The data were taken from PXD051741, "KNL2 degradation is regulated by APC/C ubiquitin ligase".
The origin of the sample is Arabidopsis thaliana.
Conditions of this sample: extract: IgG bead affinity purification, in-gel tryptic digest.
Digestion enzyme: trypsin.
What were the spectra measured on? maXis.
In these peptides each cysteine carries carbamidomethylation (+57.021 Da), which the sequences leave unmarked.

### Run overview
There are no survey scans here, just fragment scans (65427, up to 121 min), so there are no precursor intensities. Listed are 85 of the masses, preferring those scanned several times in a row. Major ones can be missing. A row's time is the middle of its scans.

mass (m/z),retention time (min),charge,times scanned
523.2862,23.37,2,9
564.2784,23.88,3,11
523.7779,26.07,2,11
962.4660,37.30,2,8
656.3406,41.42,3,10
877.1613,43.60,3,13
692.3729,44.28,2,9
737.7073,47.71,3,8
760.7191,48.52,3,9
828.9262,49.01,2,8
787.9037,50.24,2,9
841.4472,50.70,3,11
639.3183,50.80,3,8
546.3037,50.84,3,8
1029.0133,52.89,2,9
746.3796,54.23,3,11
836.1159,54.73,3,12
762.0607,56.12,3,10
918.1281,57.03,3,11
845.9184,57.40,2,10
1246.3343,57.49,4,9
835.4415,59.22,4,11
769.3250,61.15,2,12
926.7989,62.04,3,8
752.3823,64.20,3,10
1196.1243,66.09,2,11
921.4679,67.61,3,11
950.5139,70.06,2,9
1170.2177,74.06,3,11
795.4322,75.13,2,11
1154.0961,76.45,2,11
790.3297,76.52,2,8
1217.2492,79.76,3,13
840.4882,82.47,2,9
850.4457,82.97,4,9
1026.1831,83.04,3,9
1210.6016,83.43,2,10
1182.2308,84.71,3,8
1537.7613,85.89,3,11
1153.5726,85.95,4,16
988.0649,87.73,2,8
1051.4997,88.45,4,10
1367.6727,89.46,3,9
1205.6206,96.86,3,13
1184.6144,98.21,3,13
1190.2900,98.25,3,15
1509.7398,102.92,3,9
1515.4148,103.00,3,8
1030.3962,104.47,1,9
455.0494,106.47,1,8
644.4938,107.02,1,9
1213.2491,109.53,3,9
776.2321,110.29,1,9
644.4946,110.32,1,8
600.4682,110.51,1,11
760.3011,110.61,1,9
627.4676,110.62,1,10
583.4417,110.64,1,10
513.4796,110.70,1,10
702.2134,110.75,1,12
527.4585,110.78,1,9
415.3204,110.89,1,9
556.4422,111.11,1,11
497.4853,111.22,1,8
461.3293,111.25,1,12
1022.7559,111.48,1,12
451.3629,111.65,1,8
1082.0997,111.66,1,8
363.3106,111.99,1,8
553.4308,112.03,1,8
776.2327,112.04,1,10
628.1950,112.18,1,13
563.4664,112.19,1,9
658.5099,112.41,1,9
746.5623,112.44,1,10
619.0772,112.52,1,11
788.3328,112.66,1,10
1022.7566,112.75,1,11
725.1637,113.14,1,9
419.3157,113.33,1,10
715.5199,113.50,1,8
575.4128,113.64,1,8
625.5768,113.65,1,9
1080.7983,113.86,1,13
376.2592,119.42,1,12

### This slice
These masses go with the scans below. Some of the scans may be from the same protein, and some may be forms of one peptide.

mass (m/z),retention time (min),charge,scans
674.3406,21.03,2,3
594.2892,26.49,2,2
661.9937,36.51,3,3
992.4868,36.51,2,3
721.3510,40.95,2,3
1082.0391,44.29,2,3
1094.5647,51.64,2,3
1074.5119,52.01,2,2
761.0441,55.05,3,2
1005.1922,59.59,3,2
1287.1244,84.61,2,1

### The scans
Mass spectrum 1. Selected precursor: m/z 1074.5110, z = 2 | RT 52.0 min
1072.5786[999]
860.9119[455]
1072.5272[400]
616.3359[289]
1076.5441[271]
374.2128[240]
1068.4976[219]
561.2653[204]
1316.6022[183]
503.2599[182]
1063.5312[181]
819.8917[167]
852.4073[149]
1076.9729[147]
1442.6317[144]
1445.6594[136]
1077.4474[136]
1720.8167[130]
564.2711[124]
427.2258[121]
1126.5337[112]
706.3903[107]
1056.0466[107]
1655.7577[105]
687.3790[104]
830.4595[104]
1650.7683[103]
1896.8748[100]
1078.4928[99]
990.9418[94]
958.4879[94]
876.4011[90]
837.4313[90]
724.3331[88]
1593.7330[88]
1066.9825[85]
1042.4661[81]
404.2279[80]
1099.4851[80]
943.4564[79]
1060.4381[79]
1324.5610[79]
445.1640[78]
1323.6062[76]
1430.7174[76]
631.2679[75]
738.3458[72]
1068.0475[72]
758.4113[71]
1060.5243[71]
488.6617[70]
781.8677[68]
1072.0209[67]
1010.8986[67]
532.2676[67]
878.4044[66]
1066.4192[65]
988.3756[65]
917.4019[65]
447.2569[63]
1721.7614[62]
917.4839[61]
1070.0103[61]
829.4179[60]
Annotated peaks: no assignments
Rank 1: not identified

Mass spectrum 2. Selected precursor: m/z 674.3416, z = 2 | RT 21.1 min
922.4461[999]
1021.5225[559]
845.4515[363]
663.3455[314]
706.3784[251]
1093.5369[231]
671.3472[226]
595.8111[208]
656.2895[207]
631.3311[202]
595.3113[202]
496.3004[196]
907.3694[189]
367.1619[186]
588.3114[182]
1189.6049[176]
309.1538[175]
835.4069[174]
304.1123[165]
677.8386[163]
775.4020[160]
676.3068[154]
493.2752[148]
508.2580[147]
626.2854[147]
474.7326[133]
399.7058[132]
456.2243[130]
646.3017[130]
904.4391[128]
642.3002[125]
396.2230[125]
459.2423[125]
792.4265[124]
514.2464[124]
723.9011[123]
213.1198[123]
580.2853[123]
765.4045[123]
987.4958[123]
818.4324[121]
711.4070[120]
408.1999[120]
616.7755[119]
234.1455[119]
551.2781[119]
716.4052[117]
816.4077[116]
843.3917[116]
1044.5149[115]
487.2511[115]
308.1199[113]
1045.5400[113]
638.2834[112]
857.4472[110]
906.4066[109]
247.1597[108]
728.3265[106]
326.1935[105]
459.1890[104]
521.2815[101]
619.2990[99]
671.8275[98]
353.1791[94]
Annotated peaks: 234.1455 -> y2 +SK | 706.3784 -> y7 | 835.4069 -> y8 +E | 922.4461 -> y9 +S | 1021.5225 -> y10 +V | 1189.6049 -> y12 +PA | 595.3113 -> y12^2 | 642.3002 -> b7 | 904.4391 -> y9-H2O | 309.1538 -> b4-H2O | 304.1123 -> int SES | 595.8111 -> y12^2 iso1
Rank 1: SAPAVSESSGQISK, 90%

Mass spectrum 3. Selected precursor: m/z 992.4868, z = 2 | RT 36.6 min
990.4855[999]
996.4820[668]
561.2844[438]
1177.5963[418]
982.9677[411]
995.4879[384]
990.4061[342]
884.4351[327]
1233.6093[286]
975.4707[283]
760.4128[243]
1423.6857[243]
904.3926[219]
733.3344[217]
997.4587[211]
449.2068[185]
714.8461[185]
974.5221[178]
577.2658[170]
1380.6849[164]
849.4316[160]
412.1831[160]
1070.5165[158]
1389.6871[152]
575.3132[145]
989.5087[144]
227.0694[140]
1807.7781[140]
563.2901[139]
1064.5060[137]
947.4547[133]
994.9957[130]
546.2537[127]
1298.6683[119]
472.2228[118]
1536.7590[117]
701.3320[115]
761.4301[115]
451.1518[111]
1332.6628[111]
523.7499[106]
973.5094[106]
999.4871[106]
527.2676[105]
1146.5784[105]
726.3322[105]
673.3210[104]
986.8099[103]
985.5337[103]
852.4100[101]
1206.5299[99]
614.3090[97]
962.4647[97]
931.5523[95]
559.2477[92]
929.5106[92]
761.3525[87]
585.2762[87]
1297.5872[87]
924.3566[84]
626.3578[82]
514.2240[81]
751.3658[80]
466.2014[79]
Annotated peaks: 561.2844 -> y5 | 760.4128 -> y7 +AK | 1146.5784 -> y10 +EAW | 1233.6093 -> y11 +S | 1332.6628 -> y12 +V | 1389.6871 -> y13 +G | 1536.7590 -> y14 +F | 751.3658 -> b8 | 1423.6857 -> b14 | 577.2658 -> b6-H2O | 733.3344 -> b8-H2O | 1206.5299 -> b12-H2O
Rank 1: TSSTAFGVSEAWAKPTESK, 90%

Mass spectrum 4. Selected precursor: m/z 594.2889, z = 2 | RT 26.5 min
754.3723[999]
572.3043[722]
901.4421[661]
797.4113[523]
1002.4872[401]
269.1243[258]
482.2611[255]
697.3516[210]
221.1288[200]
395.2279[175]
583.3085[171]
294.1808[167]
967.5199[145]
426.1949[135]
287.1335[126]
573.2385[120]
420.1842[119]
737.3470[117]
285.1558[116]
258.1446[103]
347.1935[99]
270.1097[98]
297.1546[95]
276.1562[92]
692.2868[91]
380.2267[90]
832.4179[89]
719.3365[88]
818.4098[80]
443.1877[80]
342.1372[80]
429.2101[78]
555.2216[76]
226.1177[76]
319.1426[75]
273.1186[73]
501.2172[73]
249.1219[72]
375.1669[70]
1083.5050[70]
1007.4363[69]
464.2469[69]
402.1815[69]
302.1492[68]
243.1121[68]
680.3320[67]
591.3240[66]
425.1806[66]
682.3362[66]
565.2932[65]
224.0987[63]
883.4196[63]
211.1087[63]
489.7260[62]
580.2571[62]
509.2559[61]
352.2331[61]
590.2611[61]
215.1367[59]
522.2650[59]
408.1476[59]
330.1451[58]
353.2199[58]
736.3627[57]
Annotated peaks: 294.1808 -> y2 +FK | 395.2279 -> y3 +T | 482.2611 -> y4 +S | 583.3085 -> y5 +T | 697.3516 -> y6 +N | 754.3723 -> y7 +G | 901.4421 -> y8 +F | 1002.4872 -> y9 +T | 287.1335 -> b3 +NAT | 464.2469 -> y4-H2O | 565.2932 -> y5-H2O | 736.3627 -> y7-H2O | 737.3470 -> y7-NH3 | 269.1243 -> b3-H2O | 270.1097 -> b3-NH3 | 221.1288 -> int TF-CO | 249.1219 -> int TF | 273.1186 -> int GNT | 319.1426 -> int FGN | 420.1842 -> int TFGN
Rank 1: NATFGNTSTFK, 99%

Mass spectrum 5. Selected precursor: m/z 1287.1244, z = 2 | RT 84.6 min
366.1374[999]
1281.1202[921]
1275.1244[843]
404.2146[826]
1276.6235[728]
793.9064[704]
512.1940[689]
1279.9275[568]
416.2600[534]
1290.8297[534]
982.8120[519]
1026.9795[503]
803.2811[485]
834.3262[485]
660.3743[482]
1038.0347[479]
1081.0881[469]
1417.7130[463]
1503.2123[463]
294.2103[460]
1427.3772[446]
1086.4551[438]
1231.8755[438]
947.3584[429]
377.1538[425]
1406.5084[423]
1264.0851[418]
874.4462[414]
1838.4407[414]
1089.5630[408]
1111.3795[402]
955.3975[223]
Annotated peaks: no assignments
Rank 1: no peptide assigned

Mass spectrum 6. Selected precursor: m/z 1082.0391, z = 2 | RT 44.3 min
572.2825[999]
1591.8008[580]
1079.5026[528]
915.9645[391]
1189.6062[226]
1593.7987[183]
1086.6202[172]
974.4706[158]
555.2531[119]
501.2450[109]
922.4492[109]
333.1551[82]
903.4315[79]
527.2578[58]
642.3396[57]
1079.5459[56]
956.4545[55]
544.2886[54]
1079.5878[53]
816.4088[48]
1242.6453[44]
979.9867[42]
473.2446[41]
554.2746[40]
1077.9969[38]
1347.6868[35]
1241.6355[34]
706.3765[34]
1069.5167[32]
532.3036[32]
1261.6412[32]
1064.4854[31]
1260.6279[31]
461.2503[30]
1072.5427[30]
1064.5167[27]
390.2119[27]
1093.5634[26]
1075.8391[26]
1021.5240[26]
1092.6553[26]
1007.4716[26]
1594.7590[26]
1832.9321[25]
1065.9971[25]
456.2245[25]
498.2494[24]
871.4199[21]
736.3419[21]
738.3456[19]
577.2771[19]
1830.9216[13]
Compared with scan 2, this peptide measures about 815.39 Da heavier. The peaks in common include that scan's y7, y9, y10 and y12.
Annotated peaks: 532.3036 -> y5 | 706.3765 -> y7 +SS | 922.4492 -> y9 +SE | 1021.5240 -> y10 +V | 1189.6062 -> y12 +PA | 1260.6279 -> y13 +A | 1347.6868 -> y14 +S | 1591.8008 -> y16 +PF | 1830.9216 -> y19 +PAA | 915.9645 -> y19^2 | 979.9867 -> y20^2 +Q | 333.1551 -> b3 +FGQ | 501.2450 -> b5 +PA | 572.2825 -> b6 +A | 816.4088 -> b8 +PF | 903.4315 -> b9 +S | 974.4706 -> b10 +A | 1241.6355 -> b13 +PAV | 1242.6453 -> y13-H2O | 554.2746 -> b6-H2O | 555.2531 -> b6-NH3 | 956.4545 -> b10-H2O | 544.2886 -> a6 | 1261.6412 -> y13 iso1
Rank 1: FGQPAAPFSAPAVSESSGQISK, 99%

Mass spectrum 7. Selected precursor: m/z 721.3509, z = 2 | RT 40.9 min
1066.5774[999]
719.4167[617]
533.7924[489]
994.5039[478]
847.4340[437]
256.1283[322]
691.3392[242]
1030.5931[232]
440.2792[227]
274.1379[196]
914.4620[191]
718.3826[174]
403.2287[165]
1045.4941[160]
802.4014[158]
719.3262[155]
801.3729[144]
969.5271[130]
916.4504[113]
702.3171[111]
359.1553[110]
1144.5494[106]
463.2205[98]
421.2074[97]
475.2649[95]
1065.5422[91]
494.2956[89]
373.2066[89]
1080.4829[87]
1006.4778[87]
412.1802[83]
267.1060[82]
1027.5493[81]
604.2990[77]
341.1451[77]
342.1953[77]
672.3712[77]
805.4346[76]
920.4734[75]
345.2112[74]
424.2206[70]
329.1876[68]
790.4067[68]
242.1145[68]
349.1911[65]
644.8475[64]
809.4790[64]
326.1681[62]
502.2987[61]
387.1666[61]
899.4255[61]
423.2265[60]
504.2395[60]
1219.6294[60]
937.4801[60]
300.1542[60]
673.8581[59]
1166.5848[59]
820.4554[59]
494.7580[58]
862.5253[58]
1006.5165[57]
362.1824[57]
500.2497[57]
Against scan 3, this peptide measures about 542.27 Da lighter. Shifted by that mass: scan 3's y10 to 604.2990 (y5 here), y11 to 691.3392 (y6 here), y12 to 790.4067 (y7 here), y13 to 847.4340 (y8 here), y14 to 994.5039 (y9 here).
Annotated peaks: 475.2649 -> y4 | 604.2990 -> y5 +E | 691.3392 -> y6 +S | 790.4067 -> y7 +V | 847.4340 -> y8 +G | 424.2206 -> y8^2 | 994.5039 -> y9 +F | 1065.5422 -> y10 +A | 1166.5848 -> y11 +T | 359.1553 -> b4-H2O
Rank 1: TSSTAFGVSEAWAK, 99%

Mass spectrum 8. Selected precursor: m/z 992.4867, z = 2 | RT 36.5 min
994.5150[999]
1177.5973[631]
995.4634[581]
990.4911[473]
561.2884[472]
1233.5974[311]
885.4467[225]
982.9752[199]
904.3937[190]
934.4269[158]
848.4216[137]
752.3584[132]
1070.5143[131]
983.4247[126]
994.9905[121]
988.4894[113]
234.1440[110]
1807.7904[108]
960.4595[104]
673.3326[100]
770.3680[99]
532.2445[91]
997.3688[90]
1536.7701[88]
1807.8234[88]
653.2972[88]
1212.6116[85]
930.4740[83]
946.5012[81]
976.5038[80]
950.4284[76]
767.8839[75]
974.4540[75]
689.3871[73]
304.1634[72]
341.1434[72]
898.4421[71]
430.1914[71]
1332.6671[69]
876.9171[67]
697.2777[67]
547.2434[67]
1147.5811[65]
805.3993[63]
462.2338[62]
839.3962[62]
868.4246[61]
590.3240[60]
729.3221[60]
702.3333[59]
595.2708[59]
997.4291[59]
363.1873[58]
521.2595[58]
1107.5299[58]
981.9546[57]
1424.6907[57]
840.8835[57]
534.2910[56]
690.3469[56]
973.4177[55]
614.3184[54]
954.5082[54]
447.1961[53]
Same precursor as scan 3 and at about the same time. The peaks in common include scan 3's y5, y11, y12 and y14.
Annotated peaks: 234.1440 -> y2 +SK | 363.1873 -> y3 +E | 561.2884 -> y5 +PT | 689.3871 -> y6 +K | 946.5012 -> y8 +WA | 1233.5974 -> y11 +SEA | 1332.6671 -> y12 +V | 1536.7701 -> y14 +FG | 898.4421 -> y17^2 +STA | 595.2708 -> b6 | 430.1914 -> b5-H2O | 752.3584 -> b15-NH3^2
Rank 1: TSSTAFGVSEAWAKPTESK, 99%

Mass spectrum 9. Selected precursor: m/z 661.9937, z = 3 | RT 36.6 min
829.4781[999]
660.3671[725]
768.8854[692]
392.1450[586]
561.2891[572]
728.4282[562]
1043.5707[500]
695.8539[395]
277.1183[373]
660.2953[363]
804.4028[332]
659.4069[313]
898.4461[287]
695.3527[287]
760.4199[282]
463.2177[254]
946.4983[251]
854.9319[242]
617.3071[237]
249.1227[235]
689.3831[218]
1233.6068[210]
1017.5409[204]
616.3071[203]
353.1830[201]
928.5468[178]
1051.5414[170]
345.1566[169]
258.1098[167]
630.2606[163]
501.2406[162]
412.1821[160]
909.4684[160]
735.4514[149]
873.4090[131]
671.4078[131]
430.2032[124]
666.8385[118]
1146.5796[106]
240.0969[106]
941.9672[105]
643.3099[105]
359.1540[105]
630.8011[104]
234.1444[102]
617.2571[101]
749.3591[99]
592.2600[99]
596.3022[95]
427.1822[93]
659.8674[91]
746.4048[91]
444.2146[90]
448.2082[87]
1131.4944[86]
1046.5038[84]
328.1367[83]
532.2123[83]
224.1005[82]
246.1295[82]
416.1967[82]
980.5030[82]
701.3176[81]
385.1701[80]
Same neutral mass as scan 3, in a different charge state and at about the same time. The peaks in common include scan 3's y5, y7, y10 and y11.
Annotated peaks: 234.1444 -> y2 +SK | 561.2891 -> y5 +PTE | 689.3831 -> y6 +K | 760.4199 -> y7 +A | 946.4983 -> y8 +W | 1017.5409 -> y9 +A | 1146.5796 -> y10 +E | 1233.6068 -> y11 +S | 617.3071 -> y11^2 | 666.8385 -> y12^2 +V | 695.3527 -> y13^2 +G | 768.8854 -> y14^2 +F | 804.4028 -> y15^2 +A | 854.9319 -> y16^2 +T | 898.4461 -> y17^2 +S | 941.9672 -> y18^2 +S | 448.2082 -> b5 | 258.1098 -> b3-H2O | 359.1540 -> b4-H2O | 695.8539 -> y13^2 iso1
Rank 1: TSSTAFGVSEAWAKPTESK, 99%

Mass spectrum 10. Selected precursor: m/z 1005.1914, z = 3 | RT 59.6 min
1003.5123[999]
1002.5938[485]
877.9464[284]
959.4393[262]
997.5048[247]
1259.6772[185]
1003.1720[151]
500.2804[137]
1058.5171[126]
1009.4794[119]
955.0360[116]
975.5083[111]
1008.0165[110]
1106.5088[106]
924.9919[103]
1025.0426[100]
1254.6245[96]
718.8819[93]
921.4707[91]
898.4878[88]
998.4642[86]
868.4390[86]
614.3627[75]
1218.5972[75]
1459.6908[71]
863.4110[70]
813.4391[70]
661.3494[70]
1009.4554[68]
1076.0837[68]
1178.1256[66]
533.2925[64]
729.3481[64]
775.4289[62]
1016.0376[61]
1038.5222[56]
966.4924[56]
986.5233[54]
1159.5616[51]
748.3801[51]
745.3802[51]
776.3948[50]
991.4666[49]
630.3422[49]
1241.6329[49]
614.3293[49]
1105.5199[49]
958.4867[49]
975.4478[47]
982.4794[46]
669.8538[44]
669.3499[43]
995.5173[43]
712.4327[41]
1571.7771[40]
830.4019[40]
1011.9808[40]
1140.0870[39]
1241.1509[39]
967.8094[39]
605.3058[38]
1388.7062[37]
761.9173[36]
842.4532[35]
Annotated peaks: 533.2925 -> y5 | 661.3494 -> y7 +GA | 748.3801 -> y8 +S | 863.4110 -> y9 +N[+0.9840] | 991.4666 -> y10 +Q | 1105.5199 -> y11 +N | 1218.5972 -> y12 +L | 1388.7062 -> y14 +GL | 745.3802 -> y15^2 +T | 877.9464 -> y18^2 +PPA | 921.4707 -> y19^2 +S | 1038.5222 -> y21^2 +SF | 614.3627 -> b6 | 1259.6772 -> b12 | 630.3422 -> b12^2 | 813.4391 -> b16^2 | 898.4878 -> b18^2 +GL | 955.0360 -> b19^2 +L | 1076.0837 -> b21^2 +NQ | 1241.1509 -> b25^2 | 669.8538 -> b13-H2O^2 | 718.8819 -> b14-NH3^2
Rank 1: KPAAVFPNISFSPPATGLLNQN[+0.9840]SGASADIK, 90%

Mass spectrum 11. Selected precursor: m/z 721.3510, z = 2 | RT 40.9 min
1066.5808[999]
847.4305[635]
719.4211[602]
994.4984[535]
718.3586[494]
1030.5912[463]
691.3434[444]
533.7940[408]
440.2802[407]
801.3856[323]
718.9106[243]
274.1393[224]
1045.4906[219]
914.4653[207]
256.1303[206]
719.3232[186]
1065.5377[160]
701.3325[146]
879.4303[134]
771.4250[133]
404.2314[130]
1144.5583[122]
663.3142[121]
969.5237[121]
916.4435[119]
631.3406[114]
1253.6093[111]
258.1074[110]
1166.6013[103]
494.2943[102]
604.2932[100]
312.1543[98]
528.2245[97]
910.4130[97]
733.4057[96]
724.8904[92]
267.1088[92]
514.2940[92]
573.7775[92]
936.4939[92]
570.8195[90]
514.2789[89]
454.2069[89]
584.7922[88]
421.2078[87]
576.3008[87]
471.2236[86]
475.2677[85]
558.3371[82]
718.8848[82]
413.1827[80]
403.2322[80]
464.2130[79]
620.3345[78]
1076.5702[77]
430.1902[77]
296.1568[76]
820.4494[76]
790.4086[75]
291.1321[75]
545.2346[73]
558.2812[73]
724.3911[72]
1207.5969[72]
Same precursor as scan 7 and at about the same time. Shared peaks include that scan's y4, y6, y7, y8, y9, y10 and y11.
Annotated peaks: 404.2314 -> y3 +WAK | 475.2677 -> y4 +A | 691.3434 -> y6 +SE | 790.4086 -> y7 +V | 847.4305 -> y8 +G | 994.4984 -> y9 +F | 1065.5377 -> y10 +A | 1166.6013 -> y11 +T | 1253.6093 -> y12 +S | 258.1074 -> b3-H2O | 430.1902 -> b5-H2O
Rank 1: TSSTAFGVSEAWAK, 99%

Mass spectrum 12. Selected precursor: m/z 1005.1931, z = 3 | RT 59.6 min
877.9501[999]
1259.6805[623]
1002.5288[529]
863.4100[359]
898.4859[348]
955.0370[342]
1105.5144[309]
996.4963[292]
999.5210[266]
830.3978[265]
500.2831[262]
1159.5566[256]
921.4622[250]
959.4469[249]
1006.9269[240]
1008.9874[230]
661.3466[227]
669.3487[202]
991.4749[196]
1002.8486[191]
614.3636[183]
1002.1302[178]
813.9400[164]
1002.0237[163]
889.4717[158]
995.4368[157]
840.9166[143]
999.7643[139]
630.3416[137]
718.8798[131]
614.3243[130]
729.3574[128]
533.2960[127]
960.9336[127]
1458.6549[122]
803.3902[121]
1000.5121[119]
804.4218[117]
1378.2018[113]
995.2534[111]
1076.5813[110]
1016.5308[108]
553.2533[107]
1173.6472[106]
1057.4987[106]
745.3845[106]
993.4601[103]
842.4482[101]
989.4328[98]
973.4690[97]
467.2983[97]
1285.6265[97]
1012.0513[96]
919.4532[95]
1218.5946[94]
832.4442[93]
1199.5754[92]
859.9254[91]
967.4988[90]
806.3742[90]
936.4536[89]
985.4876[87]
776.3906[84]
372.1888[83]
The same precursor as scan 10 and at about the same time. Recurring here: that scan's y7, y9, y10, y11, y12, y15^2, y18^2 and y19^2.
Annotated peaks: 533.2960 -> y5 | 661.3466 -> y7 +GA | 863.4100 -> y9 +N[+0.9840]S | 991.4749 -> y10 +Q | 1105.5144 -> y11 +N | 553.2533 -> y11^2 | 1218.5946 -> y12 +L | 745.3845 -> y15^2 +TGL | 877.9501 -> y18^2 +PPA | 921.4622 -> y19^2 +S | 467.2983 -> b5 | 614.3636 -> b6 +F | 1259.6805 -> b12 | 630.3416 -> b12^2 | 898.4859 -> b18^2 | 955.0370 -> b19^2 +L | 1012.0513 -> b20^2 +N | 973.4690 -> y10-H2O | 718.8798 -> b14-NH3^2 | 804.4218 -> b16-H2O^2 | 889.4717 -> b18-H2O^2 | 999.5210 -> precursor-NH3^3
Rank 1: KPAAVFPNISFSPPATGLLNQN[+0.9840]SGASADIK, 85%; else something else, 15%

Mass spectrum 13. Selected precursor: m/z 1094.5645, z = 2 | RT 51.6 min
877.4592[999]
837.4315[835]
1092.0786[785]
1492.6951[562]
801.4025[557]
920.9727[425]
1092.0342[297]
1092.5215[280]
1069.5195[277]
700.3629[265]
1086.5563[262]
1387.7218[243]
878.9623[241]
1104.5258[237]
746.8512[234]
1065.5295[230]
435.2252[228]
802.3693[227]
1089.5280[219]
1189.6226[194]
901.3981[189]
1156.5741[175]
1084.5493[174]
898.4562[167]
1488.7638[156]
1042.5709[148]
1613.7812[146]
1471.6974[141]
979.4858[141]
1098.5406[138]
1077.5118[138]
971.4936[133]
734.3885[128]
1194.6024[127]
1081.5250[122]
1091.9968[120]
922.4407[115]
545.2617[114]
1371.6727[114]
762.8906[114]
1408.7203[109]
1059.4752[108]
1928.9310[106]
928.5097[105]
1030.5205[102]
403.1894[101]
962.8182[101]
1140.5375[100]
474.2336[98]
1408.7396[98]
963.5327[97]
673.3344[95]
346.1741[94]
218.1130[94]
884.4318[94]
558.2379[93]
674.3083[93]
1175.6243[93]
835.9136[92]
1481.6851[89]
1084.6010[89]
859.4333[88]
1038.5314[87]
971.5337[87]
Annotated peaks: 1104.5258 -> y11 | 1387.7218 -> y14 +GLL | 1488.7638 -> y15 +T | 877.4592 -> y18^2 +PPA | 920.9727 -> y19^2 +S | 435.2252 -> b4 | 700.3629 -> b7 +PPA | 801.4025 -> b8 +T | 971.5337 -> b10 +GL | 1084.6010 -> b11 +L | 1928.9310 -> b20
Rank 1: ISFSPPATGLLNQNSGASADIK, 70%; else something else, 30%

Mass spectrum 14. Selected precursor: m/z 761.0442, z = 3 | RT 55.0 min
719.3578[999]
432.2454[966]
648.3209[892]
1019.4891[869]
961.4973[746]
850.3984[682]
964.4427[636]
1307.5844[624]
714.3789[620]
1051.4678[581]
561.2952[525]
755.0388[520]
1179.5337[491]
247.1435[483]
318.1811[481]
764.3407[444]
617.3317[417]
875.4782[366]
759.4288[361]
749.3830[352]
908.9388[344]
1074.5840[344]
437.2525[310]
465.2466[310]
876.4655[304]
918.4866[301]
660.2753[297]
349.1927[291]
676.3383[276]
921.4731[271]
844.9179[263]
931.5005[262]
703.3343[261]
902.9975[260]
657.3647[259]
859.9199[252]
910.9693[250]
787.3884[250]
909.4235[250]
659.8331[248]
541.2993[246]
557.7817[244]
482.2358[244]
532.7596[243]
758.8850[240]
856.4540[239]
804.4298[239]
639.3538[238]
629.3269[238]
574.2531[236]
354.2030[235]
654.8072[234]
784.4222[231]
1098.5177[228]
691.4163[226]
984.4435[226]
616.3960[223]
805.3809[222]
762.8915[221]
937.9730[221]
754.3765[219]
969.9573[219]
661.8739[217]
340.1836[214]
Annotated peaks: 432.2454 -> y4 | 648.3209 -> y6 +SE | 719.3578 -> y7 +A | 850.3984 -> y8 +M | 964.4427 -> y9 +N | 1051.4678 -> y10 +S | 1179.5337 -> y11 +Q | 1307.5844 -> y12 +Q | 908.9388 -> y17^2 | 247.1435 -> b2 +FV | 318.1811 -> b3 +A | 465.2466 -> b4 +F | 804.4298 -> b7 +PIE | 437.2525 -> a4 | 755.0388 -> precursor-H2O^3
Rank 1: FVAFPIEAVQQSNMASEPTSK, 99%

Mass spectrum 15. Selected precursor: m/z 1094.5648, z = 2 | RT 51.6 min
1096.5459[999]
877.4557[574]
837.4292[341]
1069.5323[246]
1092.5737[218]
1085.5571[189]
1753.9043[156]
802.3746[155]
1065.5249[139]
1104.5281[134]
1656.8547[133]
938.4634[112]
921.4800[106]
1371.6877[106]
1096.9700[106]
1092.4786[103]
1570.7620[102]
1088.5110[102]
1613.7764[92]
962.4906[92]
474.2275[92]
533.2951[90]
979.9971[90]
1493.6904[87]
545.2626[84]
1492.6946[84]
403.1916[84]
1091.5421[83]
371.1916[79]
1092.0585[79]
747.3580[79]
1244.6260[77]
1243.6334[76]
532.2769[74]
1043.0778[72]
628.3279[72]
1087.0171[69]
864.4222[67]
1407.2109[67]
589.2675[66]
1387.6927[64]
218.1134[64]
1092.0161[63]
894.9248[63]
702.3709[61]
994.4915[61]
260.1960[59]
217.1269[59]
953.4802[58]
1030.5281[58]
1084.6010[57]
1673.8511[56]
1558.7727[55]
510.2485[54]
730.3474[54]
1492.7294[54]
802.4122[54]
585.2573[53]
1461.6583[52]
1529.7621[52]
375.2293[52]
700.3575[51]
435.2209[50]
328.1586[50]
Annotated peaks: 260.1960 -> y2 +IK | 375.2293 -> y3 +D | 533.2951 -> y5 +SA | 1104.5281 -> y11 | 1387.6927 -> y14 +GLL | 1656.8547 -> y17 +PAT | 1753.9043 -> y18 +P | 877.4557 -> y18^2 | 994.4915 -> y20^2 +FS | 435.2209 -> b4 | 532.2769 -> b5 +P | 700.3575 -> b7 +PA | 1084.6010 -> b11 | 1085.5571 -> precursor-H2O^2
Rank 1: ISFSPPATGLLNQNSGASADIK, 90%

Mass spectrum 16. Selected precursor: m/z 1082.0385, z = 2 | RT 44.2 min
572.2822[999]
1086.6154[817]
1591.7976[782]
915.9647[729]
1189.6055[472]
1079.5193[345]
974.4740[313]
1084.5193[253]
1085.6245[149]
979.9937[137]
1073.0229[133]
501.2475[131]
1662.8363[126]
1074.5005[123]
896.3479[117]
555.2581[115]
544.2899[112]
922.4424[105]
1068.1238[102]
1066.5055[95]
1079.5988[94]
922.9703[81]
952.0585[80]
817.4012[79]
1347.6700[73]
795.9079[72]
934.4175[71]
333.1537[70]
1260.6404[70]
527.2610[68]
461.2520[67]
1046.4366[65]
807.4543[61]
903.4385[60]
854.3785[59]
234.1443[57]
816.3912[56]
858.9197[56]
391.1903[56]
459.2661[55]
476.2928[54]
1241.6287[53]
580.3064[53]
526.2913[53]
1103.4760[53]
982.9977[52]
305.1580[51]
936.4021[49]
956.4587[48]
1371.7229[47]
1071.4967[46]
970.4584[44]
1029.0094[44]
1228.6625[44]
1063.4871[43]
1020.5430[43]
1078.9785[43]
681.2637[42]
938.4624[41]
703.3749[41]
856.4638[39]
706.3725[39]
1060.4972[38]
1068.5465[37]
Same precursor as scan 6 and at about the same time. Shared peaks include scan 6's y7, y9, y12, y13, y14, y16, y19^2 and y20^2.
Annotated peaks: 234.1443 -> y2 +SK | 706.3725 -> y7 | 922.4424 -> y9 +SE | 1189.6055 -> y12 +PAV | 1260.6404 -> y13 +A | 1347.6700 -> y14 +S | 1591.7976 -> y16 +PF | 1662.8363 -> y17 +A | 915.9647 -> y19^2 +PA | 979.9937 -> y20^2 +Q | 333.1537 -> b3 +FGQ | 501.2475 -> b5 +PA | 572.2822 -> b6 +A | 903.4385 -> b9 +PFS | 974.4740 -> b10 +A | 1241.6287 -> b13 +PAV | 817.4012 -> y8-H2O | 858.9197 -> y18-NH3^2 | 555.2581 -> b6-NH3 | 956.4587 -> b10-H2O | 305.1580 -> a3 | 544.2899 -> a6 | 1073.0229 -> precursor-H2O^2
Rank 1: FGQPAAPFSAPAVSESSGQISK, 90%

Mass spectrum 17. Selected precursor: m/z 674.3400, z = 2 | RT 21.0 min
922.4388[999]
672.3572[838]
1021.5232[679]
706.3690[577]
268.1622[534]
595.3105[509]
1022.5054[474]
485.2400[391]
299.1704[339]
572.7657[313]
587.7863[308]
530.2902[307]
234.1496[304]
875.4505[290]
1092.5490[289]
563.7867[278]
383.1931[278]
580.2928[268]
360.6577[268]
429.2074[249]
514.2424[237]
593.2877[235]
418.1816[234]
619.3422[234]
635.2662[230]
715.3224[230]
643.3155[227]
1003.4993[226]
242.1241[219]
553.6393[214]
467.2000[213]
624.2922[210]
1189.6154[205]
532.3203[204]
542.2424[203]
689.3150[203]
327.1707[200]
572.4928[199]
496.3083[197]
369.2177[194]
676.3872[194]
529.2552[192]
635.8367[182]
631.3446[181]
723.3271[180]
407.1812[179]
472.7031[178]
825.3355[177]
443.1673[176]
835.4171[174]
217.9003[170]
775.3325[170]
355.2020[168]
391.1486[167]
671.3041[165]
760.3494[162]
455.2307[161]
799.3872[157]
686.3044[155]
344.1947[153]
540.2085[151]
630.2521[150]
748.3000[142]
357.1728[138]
Same precursor as scan 2 and at about the same time. Recurring here: that scan's y7, y8, y9, y10, y12 and y12^2.
Annotated peaks: 619.3422 -> y6 | 706.3690 -> y7 +S | 835.4171 -> y8 +E | 922.4388 -> y9 +S | 1021.5232 -> y10 +V | 1092.5490 -> y11 +A | 1189.6154 -> y12 +P | 595.3105 -> y12^2 | 327.1707 -> b4 | 1003.4993 -> y10-H2O | 624.2922 -> b7-H2O | 299.1704 -> a4 | 391.1486 -> int SESS
Rank 1: SAPAVSESSGQISK, 99%

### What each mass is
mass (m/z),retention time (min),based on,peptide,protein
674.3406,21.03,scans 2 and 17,SAPAVSESSGQISK,NUP1
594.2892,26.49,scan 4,NATFGNTSTFK,NUP1
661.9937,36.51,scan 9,TSSTAFGVSEAWAKPTESK,NUP1
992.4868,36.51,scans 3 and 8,TSSTAFGVSEAWAKPTESK,NUP1
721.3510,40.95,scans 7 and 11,TSSTAFGVSEAWAK,NUP1
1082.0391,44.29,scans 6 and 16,FGQPAAPFSAPAVSESSGQISK,NUP1
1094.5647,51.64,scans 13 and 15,ISFSPPATGLLNQNSGASADIK,NUP1
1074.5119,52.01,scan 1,unknown,-
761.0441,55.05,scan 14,FVAFPIEAVQQSNMASEPTSK,NUP1
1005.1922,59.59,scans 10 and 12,KPAAVFPNISFSPPATGLLNQN[+0.9840]SGASADIK,NUP1
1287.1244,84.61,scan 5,unknown,-

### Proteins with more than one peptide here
- Scans 2, 3, 4, 6, 7, 8, 9, 10, 11, 12, 14, 15, 16 and 17: 8 peptides of Nuclear pore complex protein NUP1 (NUP1, Q9CAF4). These scans cover residues 624-644, 673-702, 706-724, 831-852 and 858-868 of its 1309 residues. Scan 13 may belong here too.